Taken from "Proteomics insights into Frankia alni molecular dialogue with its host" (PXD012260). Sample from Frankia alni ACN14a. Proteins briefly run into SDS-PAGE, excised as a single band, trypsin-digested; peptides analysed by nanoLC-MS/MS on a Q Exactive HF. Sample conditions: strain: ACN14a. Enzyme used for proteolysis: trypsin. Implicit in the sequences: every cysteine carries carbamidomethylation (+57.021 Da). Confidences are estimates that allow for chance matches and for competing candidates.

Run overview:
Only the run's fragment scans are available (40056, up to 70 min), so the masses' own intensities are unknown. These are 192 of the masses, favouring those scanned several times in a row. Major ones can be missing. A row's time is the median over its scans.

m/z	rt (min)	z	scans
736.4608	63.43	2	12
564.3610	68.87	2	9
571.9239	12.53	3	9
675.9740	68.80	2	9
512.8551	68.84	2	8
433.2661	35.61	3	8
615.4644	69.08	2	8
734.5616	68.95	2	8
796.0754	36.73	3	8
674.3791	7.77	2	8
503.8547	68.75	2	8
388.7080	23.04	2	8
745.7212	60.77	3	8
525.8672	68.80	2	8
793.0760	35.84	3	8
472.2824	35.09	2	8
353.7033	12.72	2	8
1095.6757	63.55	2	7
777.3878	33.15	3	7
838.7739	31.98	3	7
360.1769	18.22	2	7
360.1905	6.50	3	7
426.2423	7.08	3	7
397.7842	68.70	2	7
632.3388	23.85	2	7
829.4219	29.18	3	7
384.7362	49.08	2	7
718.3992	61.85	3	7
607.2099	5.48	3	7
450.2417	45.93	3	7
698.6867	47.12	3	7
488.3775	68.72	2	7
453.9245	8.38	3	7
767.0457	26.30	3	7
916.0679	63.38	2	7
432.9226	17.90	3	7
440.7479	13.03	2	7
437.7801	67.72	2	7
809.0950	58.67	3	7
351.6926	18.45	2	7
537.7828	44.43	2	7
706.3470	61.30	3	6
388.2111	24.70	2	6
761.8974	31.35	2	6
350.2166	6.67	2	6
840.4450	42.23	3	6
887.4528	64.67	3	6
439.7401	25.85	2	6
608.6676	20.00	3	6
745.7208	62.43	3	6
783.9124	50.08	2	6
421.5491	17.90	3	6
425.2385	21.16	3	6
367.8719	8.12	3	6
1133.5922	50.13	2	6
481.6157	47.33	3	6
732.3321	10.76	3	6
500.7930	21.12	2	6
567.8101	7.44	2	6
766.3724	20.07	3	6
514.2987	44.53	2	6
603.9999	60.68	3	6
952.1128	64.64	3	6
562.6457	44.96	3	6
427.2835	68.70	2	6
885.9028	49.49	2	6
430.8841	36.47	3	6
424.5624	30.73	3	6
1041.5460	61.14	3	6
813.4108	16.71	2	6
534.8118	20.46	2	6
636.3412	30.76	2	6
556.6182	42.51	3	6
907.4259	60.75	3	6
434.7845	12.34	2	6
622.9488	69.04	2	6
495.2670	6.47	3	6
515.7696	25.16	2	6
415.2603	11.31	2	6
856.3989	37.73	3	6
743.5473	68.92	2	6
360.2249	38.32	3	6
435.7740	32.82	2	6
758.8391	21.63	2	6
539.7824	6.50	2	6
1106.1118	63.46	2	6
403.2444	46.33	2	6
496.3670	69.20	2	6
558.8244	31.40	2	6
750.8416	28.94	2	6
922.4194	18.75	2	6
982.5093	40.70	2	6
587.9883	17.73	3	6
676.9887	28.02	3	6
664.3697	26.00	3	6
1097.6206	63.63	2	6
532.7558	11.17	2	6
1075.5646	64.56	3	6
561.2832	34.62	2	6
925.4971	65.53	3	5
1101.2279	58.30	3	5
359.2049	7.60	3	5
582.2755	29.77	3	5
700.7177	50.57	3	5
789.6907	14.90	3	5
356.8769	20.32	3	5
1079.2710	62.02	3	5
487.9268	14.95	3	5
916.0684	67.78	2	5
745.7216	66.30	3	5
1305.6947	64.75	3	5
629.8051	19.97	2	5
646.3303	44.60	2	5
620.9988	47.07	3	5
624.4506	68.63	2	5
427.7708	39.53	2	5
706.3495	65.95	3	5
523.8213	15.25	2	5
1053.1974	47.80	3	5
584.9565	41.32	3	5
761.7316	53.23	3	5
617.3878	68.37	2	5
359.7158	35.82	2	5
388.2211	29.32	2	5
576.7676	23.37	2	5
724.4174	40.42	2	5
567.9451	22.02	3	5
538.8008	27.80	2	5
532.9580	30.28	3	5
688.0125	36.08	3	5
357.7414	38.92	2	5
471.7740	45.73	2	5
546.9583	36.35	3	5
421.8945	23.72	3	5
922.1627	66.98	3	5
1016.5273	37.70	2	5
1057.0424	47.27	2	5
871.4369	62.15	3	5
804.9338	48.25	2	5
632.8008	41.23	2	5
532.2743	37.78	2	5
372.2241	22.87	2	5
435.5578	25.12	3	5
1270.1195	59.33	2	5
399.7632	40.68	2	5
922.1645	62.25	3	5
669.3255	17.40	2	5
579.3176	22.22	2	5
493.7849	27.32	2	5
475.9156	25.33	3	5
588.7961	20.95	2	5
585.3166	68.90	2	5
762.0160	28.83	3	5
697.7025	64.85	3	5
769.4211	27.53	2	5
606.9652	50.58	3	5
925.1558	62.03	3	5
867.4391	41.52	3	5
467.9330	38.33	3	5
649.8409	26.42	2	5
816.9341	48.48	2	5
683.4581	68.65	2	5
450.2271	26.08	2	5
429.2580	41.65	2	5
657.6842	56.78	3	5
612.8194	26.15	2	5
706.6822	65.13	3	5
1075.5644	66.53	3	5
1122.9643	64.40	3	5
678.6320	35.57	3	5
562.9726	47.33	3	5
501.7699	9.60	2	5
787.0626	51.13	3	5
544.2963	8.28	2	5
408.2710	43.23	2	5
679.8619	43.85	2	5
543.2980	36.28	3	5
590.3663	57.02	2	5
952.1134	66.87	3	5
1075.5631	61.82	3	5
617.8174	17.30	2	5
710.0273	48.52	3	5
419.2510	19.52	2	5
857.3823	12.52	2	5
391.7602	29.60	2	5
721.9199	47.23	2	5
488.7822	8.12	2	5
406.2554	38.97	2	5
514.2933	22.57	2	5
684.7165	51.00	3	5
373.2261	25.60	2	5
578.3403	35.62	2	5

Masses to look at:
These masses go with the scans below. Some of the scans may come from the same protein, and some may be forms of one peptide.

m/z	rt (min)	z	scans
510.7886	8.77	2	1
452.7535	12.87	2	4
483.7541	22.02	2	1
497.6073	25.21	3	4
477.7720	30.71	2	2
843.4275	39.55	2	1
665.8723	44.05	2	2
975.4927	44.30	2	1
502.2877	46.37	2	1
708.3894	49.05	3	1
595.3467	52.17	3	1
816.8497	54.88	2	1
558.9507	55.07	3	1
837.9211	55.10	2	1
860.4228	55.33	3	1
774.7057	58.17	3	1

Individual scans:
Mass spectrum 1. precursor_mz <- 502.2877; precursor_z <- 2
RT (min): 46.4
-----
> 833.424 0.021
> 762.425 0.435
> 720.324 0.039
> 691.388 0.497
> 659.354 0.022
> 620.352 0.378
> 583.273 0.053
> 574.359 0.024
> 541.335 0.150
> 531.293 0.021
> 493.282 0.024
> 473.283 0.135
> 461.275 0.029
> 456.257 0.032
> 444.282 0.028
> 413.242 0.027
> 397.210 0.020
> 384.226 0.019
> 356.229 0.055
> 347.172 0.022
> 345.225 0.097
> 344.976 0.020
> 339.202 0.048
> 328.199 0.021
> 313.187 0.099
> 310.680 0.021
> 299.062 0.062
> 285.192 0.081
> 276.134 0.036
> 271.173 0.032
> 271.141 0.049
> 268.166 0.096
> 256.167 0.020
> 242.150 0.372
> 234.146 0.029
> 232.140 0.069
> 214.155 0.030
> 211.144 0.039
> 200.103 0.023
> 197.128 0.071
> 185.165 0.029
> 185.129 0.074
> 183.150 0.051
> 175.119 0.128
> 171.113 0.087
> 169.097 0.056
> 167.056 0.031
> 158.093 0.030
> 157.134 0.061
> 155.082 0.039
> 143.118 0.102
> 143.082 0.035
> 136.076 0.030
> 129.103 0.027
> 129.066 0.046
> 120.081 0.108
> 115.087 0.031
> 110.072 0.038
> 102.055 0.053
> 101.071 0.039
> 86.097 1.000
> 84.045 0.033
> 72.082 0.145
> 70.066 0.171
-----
Ions assigned: {"y1+": 175.119, "y2+": 232.140, "y3+": 345.225, "y4+": 473.283, "y5+": 620.352, "y5++": 310.680, "y6+": 691.388, "y7+": 762.425, "b2+": 129.066, "b3+": 242.150, "b4+": 313.187, "b5+": 384.226, "b6+": 531.293, "b7+": 659.354, "y1-NH3+": 158.093, "y3-NH3+": 328.199, "y4-NH3+": 456.257, "a2+": 101.071, "a3+": 214.155, "a4+": 285.192, "a5+": 356.229, "prec-H2O++": 493.282, "AA-CO internal": 115.087, "AA internal": 143.082, "GL-CO internal": 143.118, "LA-CO internal": 157.134, "GL internal": 171.113, "LA internal": 185.129, "LAA internal": 256.167, "FQ internal": 276.134, "AFQ internal": 347.172, "imm(Q-NH3)": 84.045, "imm(L/I)": 86.097, "imm(F)": 120.081}
Ranking:
#1 AGLAAFQLGR	near certain

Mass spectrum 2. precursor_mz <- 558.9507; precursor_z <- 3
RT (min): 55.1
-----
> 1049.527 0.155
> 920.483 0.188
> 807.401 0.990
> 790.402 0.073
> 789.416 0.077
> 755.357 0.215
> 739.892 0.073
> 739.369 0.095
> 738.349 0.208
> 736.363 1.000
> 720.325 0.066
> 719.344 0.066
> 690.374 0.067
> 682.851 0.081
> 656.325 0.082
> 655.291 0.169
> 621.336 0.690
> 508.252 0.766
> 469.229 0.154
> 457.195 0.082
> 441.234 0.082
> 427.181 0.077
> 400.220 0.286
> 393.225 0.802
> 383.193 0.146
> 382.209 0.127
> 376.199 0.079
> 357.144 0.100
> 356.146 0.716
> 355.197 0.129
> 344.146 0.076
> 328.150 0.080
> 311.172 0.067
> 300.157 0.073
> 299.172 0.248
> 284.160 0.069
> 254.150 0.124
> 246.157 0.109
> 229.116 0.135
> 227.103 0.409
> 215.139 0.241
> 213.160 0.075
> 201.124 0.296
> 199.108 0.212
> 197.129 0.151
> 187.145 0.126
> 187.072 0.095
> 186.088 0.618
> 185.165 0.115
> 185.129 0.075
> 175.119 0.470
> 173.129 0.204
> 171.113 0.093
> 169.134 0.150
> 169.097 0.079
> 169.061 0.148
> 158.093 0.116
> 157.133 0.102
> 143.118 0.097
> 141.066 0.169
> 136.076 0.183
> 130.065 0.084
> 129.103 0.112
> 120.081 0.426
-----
Ions assigned: {"y1+": 175.119, "y2+": 246.157, "y3+": 393.225, "y4+": 508.252, "y5+": 621.336, "y5++": 311.172, "y6+": 736.363, "y7+": 807.401, "y8+": 920.483, "y9+": 1049.527, "b2+": 186.088, "b3+": 299.172, "b4+": 400.220, "b7+": 755.357, "y3-NH3+": 376.199, "y6-NH3+": 719.344, "b2-NH3+": 169.061, "b4-H2O+": 382.209, "b4-NH3+": 383.193, "a2+": 158.093, "IA-CO internal": 157.133, "TP-CO internal": 171.113, "IA internal": 185.129, "AD internal": 187.072, "LT-CO internal": 187.145, "LT-H2O internal": 197.129, "TP internal": 199.108, "LT internal": 215.139, "PE internal": 227.103, "IAD internal": 300.157, "TPE internal": 328.150, "DLD internal": 344.146, "PEE internal": 356.146, "LTPE internal": 441.234, "TPEE internal": 457.195, "PEEI internal": 469.229, "PEEIAD internal": 655.291, "imm(F)": 120.081}
Ranking:
#1 ANLTPEEIADLDFAR	near certain

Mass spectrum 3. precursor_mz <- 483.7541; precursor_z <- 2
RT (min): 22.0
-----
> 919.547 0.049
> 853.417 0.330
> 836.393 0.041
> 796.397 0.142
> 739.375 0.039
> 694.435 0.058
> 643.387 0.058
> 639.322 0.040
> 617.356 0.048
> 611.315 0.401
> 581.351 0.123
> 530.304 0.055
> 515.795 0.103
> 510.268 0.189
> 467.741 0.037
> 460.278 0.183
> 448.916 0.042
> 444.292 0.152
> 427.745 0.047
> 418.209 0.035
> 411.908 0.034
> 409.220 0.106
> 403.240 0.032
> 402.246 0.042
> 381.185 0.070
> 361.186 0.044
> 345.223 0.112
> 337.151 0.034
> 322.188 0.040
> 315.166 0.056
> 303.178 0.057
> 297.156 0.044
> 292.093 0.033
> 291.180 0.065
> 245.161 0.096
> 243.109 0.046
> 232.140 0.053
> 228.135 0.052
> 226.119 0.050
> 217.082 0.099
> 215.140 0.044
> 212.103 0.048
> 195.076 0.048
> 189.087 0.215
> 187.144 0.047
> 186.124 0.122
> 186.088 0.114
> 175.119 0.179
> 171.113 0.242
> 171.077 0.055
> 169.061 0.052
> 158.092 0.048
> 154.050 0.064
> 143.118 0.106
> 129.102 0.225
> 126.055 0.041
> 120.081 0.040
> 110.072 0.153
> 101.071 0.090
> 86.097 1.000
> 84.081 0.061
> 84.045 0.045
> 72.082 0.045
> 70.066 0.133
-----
Ions assigned: {"y1+": 175.119, "y2+": 322.188, "y3+": 409.220, "y4+": 510.268, "y5+": 611.315, "y6+": 739.375, "y7+": 796.397, "y8+": 853.417, "b2+": 171.113, "b3+": 228.135, "y1-NH3+": 158.092, "y5-H2O++": 297.156, "y6-H2O++": 361.186, "y8-NH3+": 836.393, "y8-H2O++": 418.209, "a2+": 143.118, "TS-H2O internal": 171.077, "GQ internal": 186.088, "TS internal": 189.087, "GGQ internal": 243.109, "imm(Q-NH3)": 84.045, "imm(L/I)": 86.097, "imm(Q)": 101.071, "imm(F)": 120.081}
Ranking:
#1 LGGQTTSFR	near certain
Further peaks fit a co-eluting peptide: SEGKEPQLHVIGR, charge 3, m/z 483.93; its peaks: b2+ 217.082, y2+ 232.140, y3+ 345.223, y4+ 444.292, y5+ 581.351, y6+ 694.435, y8+ 919.547

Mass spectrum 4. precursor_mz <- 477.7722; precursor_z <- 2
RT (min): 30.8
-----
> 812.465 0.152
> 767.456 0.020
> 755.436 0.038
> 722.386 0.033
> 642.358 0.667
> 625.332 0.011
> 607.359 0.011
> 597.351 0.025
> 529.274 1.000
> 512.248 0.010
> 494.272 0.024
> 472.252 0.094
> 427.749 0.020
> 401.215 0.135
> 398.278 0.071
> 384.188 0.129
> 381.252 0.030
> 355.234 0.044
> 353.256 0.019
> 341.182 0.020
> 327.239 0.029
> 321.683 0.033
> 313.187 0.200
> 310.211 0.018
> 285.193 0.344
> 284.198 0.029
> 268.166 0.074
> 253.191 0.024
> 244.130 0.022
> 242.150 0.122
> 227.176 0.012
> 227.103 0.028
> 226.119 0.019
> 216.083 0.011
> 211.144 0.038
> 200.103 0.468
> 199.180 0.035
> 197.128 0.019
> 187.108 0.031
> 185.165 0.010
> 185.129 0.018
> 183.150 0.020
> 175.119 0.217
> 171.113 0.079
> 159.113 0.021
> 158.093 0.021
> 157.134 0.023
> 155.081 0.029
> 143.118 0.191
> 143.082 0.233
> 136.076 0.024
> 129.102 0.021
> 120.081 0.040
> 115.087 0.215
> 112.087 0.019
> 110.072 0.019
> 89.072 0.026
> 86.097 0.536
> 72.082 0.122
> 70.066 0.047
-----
Ions assigned: {"y1+": 175.119, "y3+": 401.215, "y4+": 472.252, "y5+": 529.274, "y6+": 642.358, "y6++": 321.683, "y7+": 755.436, "y8+": 812.465, "b2+": 143.082, "b3+": 200.103, "b4+": 313.187, "y1-NH3+": 158.093, "y3-NH3+": 384.188, "y5-NH3+": 512.248, "y6-NH3+": 625.332, "a2+": 115.087, "a4+": 285.193, "GL-CO internal": 143.118, "GL internal": 171.113, "LL-CO internal": 199.180, "GAP internal": 226.119, "PE internal": 227.103, "LL internal": 227.176, "AGL internal": 242.150, "GLL internal": 284.198, "AGLL internal": 355.234, "imm(P)": 70.066, "imm(L/I)": 86.097, "imm(R-NH3)": 112.087}
Ranking:
#1 AAGLLGAPER	near certain

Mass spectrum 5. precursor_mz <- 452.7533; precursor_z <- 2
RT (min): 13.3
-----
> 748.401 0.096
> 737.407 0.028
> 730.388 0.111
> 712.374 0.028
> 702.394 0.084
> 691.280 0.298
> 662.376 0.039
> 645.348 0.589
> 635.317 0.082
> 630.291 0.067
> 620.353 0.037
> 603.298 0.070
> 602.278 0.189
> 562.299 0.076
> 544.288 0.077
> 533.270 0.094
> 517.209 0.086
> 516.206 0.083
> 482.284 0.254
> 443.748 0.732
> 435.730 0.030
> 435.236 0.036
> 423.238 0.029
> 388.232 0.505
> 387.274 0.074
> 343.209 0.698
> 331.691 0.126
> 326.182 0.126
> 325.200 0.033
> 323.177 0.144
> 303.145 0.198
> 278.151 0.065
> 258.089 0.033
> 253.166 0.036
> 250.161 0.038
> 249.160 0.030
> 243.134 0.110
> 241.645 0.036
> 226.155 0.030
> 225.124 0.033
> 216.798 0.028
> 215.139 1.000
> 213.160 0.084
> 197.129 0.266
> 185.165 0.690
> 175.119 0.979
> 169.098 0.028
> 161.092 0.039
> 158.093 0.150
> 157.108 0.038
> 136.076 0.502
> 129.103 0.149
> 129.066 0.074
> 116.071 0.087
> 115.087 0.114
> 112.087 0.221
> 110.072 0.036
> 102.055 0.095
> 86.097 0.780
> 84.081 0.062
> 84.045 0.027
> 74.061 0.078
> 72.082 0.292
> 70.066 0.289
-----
Ions assigned: {"y1+": 175.119, "y3+": 343.209, "y4++": 250.161, "y5+": 662.376, "y5++": 331.691, "y6++": 388.232, "b2+": 243.134, "b4+": 562.299, "b6+": 730.388, "y1-H2O+": 157.108, "y1-NH3+": 158.093, "y3-H2O+": 325.200, "y3-NH3+": 326.182, "y4-NH3+": 482.284, "y4-NH3++": 241.645, "y5-NH3+": 645.348, "y5-NH3++": 323.177, "b2-H2O+": 225.124, "b4-H2O+": 544.288, "b6-H2O+": 712.374, "a1+": 102.055, "a2+": 215.139, "a6+": 702.394, "prec-H2O++": 443.748, "PA internal": 169.098, "imm(P)": 70.066, "imm(E-H2O)": 84.045, "imm(L/I)": 86.097, "imm(R-NH3)": 112.087, "imm(Y)": 136.076}
Ranking:
#1 EIYRPAR	near certain

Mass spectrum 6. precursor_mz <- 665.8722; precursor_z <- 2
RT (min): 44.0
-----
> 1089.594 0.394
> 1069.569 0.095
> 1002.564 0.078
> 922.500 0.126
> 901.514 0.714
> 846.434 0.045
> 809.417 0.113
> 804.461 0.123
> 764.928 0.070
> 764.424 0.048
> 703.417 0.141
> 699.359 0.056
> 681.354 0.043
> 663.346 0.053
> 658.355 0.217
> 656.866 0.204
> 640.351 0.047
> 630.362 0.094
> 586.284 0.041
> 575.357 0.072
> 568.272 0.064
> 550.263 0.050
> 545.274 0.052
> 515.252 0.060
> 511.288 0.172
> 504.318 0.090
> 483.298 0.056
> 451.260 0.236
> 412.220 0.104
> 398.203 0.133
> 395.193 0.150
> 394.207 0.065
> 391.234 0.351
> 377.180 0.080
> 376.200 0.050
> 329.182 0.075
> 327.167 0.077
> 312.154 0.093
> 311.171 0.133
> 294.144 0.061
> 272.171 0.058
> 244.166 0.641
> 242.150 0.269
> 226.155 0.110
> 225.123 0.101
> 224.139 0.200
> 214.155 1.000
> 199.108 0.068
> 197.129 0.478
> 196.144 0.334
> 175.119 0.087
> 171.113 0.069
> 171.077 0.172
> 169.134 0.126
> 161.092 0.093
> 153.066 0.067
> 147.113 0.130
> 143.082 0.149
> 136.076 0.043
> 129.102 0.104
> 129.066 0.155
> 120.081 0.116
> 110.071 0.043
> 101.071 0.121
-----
Ions assigned: {"y1+": 147.113, "y2+": 244.166, "y3+": 391.234, "y4+": 504.318, "y5+": 575.357, "y7+": 703.417, "y8+": 804.461, "y9+": 901.514, "y9++": 451.260, "y10+": 1002.564, "y11+": 1089.594, "b2+": 242.150, "b3+": 329.182, "y1-H2O+": 129.102, "y2-H2O+": 226.155, "b2-H2O+": 224.139, "b2-NH3+": 225.123, "b3-H2O+": 311.171, "b3-NH3+": 312.154, "b4-H2O+": 412.220, "b9-H2O+": 809.417, "b10-H2O+": 922.500, "b11-H2O+": 1069.569, "a1+": 101.071, "a2+": 214.155, "prec-H2O++": 656.866, "GA internal": 129.066, "AA internal": 143.082, "TP-CO internal": 171.113, "TP internal": 199.108, "PTGA internal": 327.167, "PTGAA internal": 398.203, "PTGAAI internal": 511.288, "imm(F)": 120.081}
Ranking:
#1 QISTPTGAAIFPK	near certain

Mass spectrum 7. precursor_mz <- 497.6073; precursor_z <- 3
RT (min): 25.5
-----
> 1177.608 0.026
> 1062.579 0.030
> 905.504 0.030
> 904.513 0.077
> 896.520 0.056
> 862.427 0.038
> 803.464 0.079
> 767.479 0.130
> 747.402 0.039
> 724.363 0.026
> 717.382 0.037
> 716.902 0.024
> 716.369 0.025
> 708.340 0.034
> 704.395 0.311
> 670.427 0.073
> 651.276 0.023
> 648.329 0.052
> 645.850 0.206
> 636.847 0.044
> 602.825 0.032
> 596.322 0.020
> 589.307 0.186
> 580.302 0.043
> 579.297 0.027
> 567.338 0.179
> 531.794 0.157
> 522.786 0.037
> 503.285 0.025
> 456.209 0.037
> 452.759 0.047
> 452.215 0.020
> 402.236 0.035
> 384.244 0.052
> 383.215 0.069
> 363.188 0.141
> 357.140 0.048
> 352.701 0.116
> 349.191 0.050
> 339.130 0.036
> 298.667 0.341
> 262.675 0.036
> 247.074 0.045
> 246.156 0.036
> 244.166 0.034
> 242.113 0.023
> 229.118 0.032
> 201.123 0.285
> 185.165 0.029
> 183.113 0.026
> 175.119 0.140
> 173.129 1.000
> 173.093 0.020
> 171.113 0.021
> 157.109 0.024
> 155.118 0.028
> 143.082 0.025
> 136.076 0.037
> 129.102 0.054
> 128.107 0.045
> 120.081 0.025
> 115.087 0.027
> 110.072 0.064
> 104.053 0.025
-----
Ions assigned: {"y1+": 175.119, "y2+": 246.156, "y3+": 383.215, "y5+": 567.338, "y6+": 704.395, "y6++": 352.701, "y7+": 803.464, "y7++": 402.236, "y8+": 904.513, "y8++": 452.759, "y9++": 503.285, "y10+": 1062.579, "y10++": 531.794, "y11+": 1177.608, "y11++": 589.307, "y12++": 645.850, "b2+": 201.123, "y1-H2O+": 157.109, "y10-H2O++": 522.786, "y11-H2O++": 580.302, "y12-H2O++": 636.847, "b2-H2O+": 183.113, "a2+": 173.129, "ID internal": 229.118, "imm(H)": 110.072}
Ranking:
#1 TVIDGTTVHALHAR	near certain

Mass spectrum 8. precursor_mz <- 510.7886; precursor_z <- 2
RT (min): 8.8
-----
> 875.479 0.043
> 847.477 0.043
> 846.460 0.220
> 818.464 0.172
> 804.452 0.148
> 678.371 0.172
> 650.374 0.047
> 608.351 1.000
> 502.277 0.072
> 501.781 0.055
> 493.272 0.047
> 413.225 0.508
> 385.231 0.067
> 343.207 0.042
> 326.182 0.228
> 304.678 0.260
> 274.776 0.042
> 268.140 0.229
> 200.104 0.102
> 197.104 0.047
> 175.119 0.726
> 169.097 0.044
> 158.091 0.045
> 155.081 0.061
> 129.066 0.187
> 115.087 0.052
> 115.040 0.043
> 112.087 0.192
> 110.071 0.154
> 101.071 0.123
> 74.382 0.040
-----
Ions assigned: {"y1+": 175.119, "y3+": 343.207, "y6+": 608.351, "y6++": 304.678, "b2+": 129.066, "b3+": 200.104, "b5+": 413.225, "b8+": 678.371, "b10+": 846.460, "y1-NH3+": 158.091, "y3-NH3+": 326.182, "y8-NH3+": 804.452, "y9-NH3+": 875.479, "a2+": 101.071, "a5+": 385.231, "a8+": 650.374, "a10+": 818.464, "prec-H2O++": 501.781, "prec-NH3++": 502.277, "PA internal": 169.097, "imm(R-NH3)": 112.087}
Ranking:
#1 GAAGRPPAPAR	near certain

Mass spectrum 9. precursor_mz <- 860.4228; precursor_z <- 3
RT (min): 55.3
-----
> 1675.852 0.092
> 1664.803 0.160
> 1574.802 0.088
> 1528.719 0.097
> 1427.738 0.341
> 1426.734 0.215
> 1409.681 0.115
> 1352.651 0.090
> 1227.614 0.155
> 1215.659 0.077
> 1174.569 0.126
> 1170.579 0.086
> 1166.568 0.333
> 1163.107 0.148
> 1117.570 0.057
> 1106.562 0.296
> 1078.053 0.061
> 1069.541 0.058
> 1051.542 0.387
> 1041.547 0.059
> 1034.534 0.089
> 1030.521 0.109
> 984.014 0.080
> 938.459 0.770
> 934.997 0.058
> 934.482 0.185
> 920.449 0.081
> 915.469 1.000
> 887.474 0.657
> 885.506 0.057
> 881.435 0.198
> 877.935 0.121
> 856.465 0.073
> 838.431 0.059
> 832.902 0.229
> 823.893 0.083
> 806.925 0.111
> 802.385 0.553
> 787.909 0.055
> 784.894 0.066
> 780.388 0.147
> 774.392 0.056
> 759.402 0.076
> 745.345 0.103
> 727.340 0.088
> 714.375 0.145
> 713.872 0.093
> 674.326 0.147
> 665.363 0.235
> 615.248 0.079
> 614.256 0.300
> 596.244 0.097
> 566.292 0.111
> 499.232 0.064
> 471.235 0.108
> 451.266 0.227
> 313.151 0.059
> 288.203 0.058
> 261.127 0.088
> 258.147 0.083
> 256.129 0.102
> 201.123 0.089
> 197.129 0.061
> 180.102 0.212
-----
Ions assigned: {"y2+": 288.203, "y3+": 451.266, "y4+": 566.292, "y5+": 665.363, "y6+": 780.388, "y7+": 881.435, "y8+": 938.459, "y9+": 1051.542, "y10+": 1166.568, "y11+": 1352.651, "y12+": 1409.681, "y15+": 1664.803, "y15++": 832.902, "b5+": 674.326, "b6+": 802.385, "b7+": 915.469, "b9+": 1069.541, "b11+": 1227.614, "b13+": 1528.719, "y8-H2O+": 920.449, "y15-H2O++": 823.893, "a6+": 774.392, "a7+": 887.474, "a9+": 1041.547, "PGT internal": 256.129, "PGTG internal": 313.151, "PGTGW internal": 499.232, "PGTGWD internal": 614.256}
Ranking:
#1 TRWTEQIPGTGWDLGTDVDYLR	near certain

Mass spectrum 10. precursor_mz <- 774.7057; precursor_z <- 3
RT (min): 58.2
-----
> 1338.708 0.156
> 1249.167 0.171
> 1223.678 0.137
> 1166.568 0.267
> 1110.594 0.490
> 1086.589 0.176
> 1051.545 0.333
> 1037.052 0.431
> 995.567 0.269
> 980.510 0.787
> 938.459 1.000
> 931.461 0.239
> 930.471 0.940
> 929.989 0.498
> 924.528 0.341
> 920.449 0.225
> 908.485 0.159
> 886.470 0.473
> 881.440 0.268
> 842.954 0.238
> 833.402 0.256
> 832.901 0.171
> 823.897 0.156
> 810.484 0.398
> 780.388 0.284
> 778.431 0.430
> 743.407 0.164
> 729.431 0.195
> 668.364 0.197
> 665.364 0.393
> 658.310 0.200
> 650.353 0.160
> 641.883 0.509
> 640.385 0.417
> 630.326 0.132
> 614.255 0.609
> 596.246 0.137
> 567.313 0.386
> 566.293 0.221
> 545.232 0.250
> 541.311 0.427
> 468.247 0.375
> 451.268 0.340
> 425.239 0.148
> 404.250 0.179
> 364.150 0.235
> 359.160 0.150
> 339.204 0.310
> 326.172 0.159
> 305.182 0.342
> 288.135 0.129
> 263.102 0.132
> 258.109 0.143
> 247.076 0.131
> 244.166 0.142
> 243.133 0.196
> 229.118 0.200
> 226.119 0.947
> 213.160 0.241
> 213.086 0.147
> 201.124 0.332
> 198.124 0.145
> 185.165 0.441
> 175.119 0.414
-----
Compared with scan 9, the neutral mass is about 257.15 Da lighter. Recurring here: that scan's y4+, y5+, y6+, y7+, y8+, y9+, y10+ and y15++. Shifted by that mass: scan 9's b6+ to 545.232 (b4+ here).
Ions assigned: {"y1+": 175.119, "y3+": 451.268, "y4+": 566.293, "y5+": 665.364, "y6+": 780.388, "y7+": 881.440, "y8+": 938.459, "y9+": 1051.545, "y10+": 1166.568, "y15++": 832.901, "b2+": 288.135, "b4+": 545.232, "y8-H2O+": 920.449, "y15-H2O++": 823.897, "QIP internal": 339.204, "TEQ internal": 359.160, "EQIP internal": 468.247, "PGTGWD internal": 614.255, "y15++ iso1": 833.402}
Ranking:
#1 WTEQIPGTGWDLGTDVDYLR	near certain
Further peaks fit a co-eluting peptide: GLPQIEVTFDIDANGIVHVSAK, charge 3, m/z 775.08; its peaks: y3+ 305.182, y4+ 404.250, y5+ 541.311, y8+ 810.484, y9+ 924.528, y10+ 995.567, y11+ 1110.594, y12+ 1223.678, y13+ 1338.708

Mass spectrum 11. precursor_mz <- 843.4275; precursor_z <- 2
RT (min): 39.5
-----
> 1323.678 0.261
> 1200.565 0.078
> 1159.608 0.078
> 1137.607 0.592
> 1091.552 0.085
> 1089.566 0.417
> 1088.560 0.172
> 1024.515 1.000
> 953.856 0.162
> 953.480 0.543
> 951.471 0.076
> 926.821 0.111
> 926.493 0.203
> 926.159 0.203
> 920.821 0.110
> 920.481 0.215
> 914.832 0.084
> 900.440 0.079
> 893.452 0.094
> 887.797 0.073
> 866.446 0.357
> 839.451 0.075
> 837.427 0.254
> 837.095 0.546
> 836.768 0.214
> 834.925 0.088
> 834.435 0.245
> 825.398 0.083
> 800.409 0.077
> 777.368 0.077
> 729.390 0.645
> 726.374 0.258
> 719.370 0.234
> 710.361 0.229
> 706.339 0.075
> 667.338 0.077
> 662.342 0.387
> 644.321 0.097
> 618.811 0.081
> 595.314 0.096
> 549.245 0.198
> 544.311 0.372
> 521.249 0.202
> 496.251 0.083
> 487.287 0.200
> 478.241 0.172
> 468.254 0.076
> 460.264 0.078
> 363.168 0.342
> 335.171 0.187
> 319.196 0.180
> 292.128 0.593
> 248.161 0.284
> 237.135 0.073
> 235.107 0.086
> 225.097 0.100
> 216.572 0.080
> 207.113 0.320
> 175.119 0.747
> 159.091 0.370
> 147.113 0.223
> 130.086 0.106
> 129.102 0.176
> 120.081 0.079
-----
Ions assigned: {"y1+": 147.113, "y2+": 248.161, "y3+": 319.196, "y5+": 487.287, "y6+": 544.311, "y8+": 729.390, "y9+": 866.446, "y10+": 953.480, "y11+": 1024.515, "y12+": 1137.607, "y13+": 1323.678, "y15++": 726.374, "b2+": 235.107, "b3+": 292.128, "b4+": 363.168, "b5+": 549.245, "y1-H2O+": 129.102, "y1-NH3+": 130.086, "b6-H2O+": 644.321, "a2+": 207.113, "a4+": 335.171, "a5+": 521.249, "SH internal": 225.097, "imm(F)": 120.081, "imm(W)": 159.091}
Ranking:
#1 SFGAWLASHGQGPAATK	near certain

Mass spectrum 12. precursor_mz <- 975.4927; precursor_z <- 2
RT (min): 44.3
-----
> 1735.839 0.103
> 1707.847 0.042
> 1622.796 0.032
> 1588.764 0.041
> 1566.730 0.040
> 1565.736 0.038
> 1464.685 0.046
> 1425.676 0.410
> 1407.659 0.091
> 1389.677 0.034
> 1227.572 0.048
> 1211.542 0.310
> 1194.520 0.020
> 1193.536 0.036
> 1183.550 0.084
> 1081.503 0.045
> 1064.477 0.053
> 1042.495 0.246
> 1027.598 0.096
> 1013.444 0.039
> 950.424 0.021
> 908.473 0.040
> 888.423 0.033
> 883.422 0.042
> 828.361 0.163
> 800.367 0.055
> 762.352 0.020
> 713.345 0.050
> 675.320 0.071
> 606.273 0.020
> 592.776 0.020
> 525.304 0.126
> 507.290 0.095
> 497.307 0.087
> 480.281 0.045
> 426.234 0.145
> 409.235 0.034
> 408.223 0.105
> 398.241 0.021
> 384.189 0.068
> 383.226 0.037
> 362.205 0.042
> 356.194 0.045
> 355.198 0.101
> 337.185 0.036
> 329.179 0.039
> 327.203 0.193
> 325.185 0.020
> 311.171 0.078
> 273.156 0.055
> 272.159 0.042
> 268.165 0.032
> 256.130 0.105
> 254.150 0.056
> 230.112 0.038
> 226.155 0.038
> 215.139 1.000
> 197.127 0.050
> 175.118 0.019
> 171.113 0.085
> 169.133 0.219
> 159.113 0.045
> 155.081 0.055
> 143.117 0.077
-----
Ions assigned: {"y2+": 215.139, "y3+": 362.205, "y9+": 888.423, "y11+": 1042.495, "y13+": 1227.572, "y15+": 1425.676, "y15++": 713.345, "b2+": 171.113, "b3+": 272.159, "b4+": 329.179, "b5+": 426.234, "b6+": 525.304, "b10+": 908.473, "b18+": 1588.764, "b19+": 1735.839, "y2-H2O+": 197.127, "y15-H2O+": 1407.659, "b3-H2O+": 254.150, "b4-H2O+": 311.171, "b5-H2O+": 408.223, "b6-H2O+": 507.290, "a2+": 143.117, "a5+": 398.241, "a6+": 497.307, "a19+": 1707.847, "GP internal": 155.081, "TGP internal": 256.130, "VTGP internal": 355.198, "PTGQ internal": 384.189}
Ranking:
#1 AVTGPVPTGQPGHSSTGGFPV	near certain

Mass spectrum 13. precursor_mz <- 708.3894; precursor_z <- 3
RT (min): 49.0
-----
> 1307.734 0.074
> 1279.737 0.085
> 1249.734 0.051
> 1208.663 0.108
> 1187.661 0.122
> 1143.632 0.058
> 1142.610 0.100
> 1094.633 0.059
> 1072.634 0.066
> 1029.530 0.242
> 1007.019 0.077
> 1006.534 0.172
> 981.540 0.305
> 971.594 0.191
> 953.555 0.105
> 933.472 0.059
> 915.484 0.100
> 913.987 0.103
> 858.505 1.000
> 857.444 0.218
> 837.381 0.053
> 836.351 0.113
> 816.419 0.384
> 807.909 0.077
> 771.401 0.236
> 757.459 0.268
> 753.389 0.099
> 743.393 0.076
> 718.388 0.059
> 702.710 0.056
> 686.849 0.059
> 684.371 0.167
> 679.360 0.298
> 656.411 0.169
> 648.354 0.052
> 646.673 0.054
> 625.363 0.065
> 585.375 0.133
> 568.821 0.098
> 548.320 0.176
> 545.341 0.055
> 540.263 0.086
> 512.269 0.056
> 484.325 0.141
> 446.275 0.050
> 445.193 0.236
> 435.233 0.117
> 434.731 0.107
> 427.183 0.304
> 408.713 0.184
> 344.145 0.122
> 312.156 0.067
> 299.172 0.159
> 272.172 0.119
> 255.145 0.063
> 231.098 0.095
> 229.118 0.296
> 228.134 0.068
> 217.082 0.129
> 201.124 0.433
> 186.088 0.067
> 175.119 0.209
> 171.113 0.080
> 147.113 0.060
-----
Ions assigned: {"y1+": 175.119, "y2+": 272.172, "y3+": 435.233, "y4+": 548.320, "y5+": 679.360, "y6+": 816.419, "y6++": 408.713, "y7+": 915.484, "y8+": 1029.530, "y9+": 1142.610, "b6+": 684.371, "b7+": 771.401, "b8++": 434.731, "b9+": 981.540, "b11+": 1208.663, "b12+": 1307.734, "y2-NH3+": 255.145, "b7-H2O+": 753.389, "a12+": 1279.737, "prec-NH3+++": 702.710}
Ranking:
#1 LRELGDSPIINVHMIYPR	near certain

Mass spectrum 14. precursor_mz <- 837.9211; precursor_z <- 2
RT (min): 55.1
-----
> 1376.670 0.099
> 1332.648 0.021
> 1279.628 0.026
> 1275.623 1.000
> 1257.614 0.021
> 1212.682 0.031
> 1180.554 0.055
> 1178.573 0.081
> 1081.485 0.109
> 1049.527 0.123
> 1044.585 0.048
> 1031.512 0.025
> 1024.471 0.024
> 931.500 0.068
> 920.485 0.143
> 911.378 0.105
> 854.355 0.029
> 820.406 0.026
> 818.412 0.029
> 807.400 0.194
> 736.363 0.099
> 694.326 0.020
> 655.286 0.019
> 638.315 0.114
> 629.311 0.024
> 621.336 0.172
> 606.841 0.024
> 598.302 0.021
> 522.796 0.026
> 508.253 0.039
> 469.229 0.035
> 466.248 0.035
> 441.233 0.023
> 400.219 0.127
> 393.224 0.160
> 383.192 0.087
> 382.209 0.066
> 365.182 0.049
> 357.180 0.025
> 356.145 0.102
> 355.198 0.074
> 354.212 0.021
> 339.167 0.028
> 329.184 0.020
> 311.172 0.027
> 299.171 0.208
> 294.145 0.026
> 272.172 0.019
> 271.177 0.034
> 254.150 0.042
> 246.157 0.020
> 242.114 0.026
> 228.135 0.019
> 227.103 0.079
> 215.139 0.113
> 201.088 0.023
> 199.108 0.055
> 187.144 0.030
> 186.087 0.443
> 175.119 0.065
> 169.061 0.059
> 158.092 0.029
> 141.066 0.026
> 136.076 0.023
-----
The same neutral mass as scan 2, in a different charge state and at about the same time. The peaks in common include scan 2's y2+, y3+, y4+, y5+, y6+, y7+, y8+ and y9+.
Ions assigned: {"y1+": 175.119, "y2+": 246.157, "y3+": 393.224, "y4+": 508.253, "y5+": 621.336, "y6+": 736.363, "y7+": 807.400, "y8+": 920.485, "y9+": 1049.527, "y10+": 1178.573, "y11+": 1275.623, "y11++": 638.315, "y12+": 1376.670, "b2+": 186.087, "b3+": 299.171, "b4+": 400.219, "y9-H2O+": 1031.512, "y11-H2O+": 1257.614, "y11-H2O++": 629.311, "b2-NH3+": 169.061, "b4-H2O+": 382.209, "b4-NH3+": 383.192, "a2+": 158.092, "a3+": 271.177, "LT-CO internal": 187.144, "TP internal": 199.108, "LT internal": 215.139, "PE internal": 227.103, "NL internal": 228.135, "NLT-H2O internal": 311.172, "NLT internal": 329.184, "PEE internal": 356.145, "LTPE internal": 441.233, "PEEI internal": 469.229}
Ranking:
#1 ANLTPEEIADLDFAR	near certain
Further peaks fit a co-eluting peptide: YRPLGSSGLLVSVVGLGCNNFGSR, charge 3, m/z 837.10; its peaks: y6+ 694.326, b8+ 818.412, y7+ 854.355, y8+ 911.378, b9+ 931.500, y9+ 1024.471, b10+ 1044.585, y10+ 1081.485, y11+ 1180.554, y12+ 1279.628

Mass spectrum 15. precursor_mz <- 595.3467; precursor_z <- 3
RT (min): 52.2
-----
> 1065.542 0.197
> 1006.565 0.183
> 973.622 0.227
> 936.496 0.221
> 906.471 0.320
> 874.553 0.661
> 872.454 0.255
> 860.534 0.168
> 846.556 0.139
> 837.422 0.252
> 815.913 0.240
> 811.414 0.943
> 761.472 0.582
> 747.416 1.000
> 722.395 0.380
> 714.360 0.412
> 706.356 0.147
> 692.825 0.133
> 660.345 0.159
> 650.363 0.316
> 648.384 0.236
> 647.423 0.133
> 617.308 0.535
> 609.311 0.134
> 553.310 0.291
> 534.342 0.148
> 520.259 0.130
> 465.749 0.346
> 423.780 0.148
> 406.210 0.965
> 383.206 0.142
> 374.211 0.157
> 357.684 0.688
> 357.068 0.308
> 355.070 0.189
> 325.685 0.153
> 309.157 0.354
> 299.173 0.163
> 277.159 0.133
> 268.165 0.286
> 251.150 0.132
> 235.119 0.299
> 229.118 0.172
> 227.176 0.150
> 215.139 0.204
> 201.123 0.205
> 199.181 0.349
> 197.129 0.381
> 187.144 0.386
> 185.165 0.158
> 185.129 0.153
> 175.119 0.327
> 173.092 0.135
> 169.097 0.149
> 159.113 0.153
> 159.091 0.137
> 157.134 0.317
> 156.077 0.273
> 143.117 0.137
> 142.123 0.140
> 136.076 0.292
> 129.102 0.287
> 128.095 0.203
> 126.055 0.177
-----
Ions assigned: {"y1+": 175.119, "y4+": 520.259, "y5+": 617.308, "y5++": 309.157, "y6+": 714.360, "y6++": 357.684, "y7+": 811.414, "y7++": 406.210, "b2+": 227.176, "b5+": 534.342, "b6+": 647.423, "b7+": 761.472, "b8+": 874.553, "b9+": 973.622, "y5-CH4SO+": 553.310, "y5-CH4SO++": 277.159, "y6-CH4SO+": 650.363, "y6-CH4SO++": 325.685, "y7-CH4SO+": 747.416, "y7-CH4SO++": 374.211, "a2+": 199.181, "a8+": 846.556}
Ranking:
#1 LIGIHLNLVPPPPM[+15.9949]TR	near certain

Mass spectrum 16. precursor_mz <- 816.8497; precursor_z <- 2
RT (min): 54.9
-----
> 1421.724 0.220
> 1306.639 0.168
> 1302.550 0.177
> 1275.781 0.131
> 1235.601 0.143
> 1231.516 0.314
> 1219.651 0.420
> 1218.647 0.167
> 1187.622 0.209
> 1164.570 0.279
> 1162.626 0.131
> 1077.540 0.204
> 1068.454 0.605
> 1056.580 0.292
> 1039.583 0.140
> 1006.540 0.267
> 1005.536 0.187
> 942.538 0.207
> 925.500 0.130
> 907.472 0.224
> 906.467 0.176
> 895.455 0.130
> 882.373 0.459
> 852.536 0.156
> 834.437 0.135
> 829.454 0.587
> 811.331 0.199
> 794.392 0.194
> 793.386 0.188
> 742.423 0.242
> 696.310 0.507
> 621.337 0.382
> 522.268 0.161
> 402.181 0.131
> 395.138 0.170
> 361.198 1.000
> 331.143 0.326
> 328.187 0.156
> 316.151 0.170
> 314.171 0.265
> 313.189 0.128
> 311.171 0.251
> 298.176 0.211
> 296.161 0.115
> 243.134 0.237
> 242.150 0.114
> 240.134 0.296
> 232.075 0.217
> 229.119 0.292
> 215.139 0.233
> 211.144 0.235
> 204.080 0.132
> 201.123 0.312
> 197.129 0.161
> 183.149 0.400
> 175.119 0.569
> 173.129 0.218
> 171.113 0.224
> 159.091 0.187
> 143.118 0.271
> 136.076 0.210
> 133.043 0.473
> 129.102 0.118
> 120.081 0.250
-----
Ions assigned: {"y1+": 175.119, "y2+": 361.198, "y5+": 696.310, "y6+": 811.331, "y7+": 882.373, "y8+": 1068.454, "y9+": 1231.516, "y10+": 1302.550, "b2+": 171.113, "b3+": 331.143, "b4+": 402.181, "a2+": 143.118, "CAY internal": 395.138, "imm(C(cam))": 133.043, "imm(Y)": 136.076, "imm(W)": 159.091}
Ranking:
#1 GLCAYWADGYDWR	near certain

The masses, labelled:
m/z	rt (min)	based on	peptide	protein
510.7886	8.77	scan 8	GAAGRPPAPAR	Squalene/phytoene dehydrogenase (Q0RQT5)
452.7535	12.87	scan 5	EIYRPAR	Epoxide hydrolase (Q0RJC9)
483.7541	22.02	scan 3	LGGQTTSFR	Squalene/phytoene dehydrogenase (Q0RQT5)
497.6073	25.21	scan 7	TVIDGTTVHALHAR	Epoxide hydrolase (Q0RJC9)
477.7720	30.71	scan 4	AAGLLGAPER	Epoxide hydrolase (Q0RJC9)
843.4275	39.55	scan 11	SFGAWLASHGQGPAATK	Squalene/phytoene dehydrogenase (Q0RQT5)
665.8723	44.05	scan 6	QISTPTGAAIFPK	Epoxide hydrolase (Q0RJC9)
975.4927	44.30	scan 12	AVTGPVPTGQPGHSSTGGFPV	Squalene/phytoene dehydrogenase (Q0RQT5)
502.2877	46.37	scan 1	AGLAAFQLGR	Squalene/phytoene dehydrogenase (Q0RQT5)
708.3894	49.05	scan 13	LRELGDSPIINVHMIYPR	Squalene/phytoene dehydrogenase (Q0RQT5)
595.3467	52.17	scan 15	LIGIHLNLVPPPPM[+15.9949]TR	Epoxide hydrolase (Q0RJC9)
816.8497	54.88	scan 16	GLCAYWADGYDWR	Epoxide hydrolase (Q0RJC9)
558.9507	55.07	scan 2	ANLTPEEIADLDFAR	Epoxide hydrolase (Q0RJC9)
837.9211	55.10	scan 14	ANLTPEEIADLDFAR	Epoxide hydrolase (Q0RJC9)
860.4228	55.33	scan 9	TRWTEQIPGTGWDLGTDVDYLR	Epoxide hydrolase (Q0RJC9)
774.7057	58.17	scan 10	WTEQIPGTGWDLGTDVDYLR	Epoxide hydrolase (Q0RJC9)

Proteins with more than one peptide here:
- Scans 1, 3, 8, 11, 12 and 13: 6 peptides of Squalene/phytoene dehydrogenase (FRAAL1430, Q0RQT5). These scans cover residues 54-62, 147-156, 168-184, 319-336, 494-504 and 568-588 of its 588 residues.
- Scans 2, 4, 5, 6, 7, 9, 10, 14, 15 and 16: 9 peptides of Epoxide hydrolase (FRAAL3740, Q0RJC9). These scans cover residues 30-64, 78-91, 199-214, 218-232 and 315-344 of its 387 residues.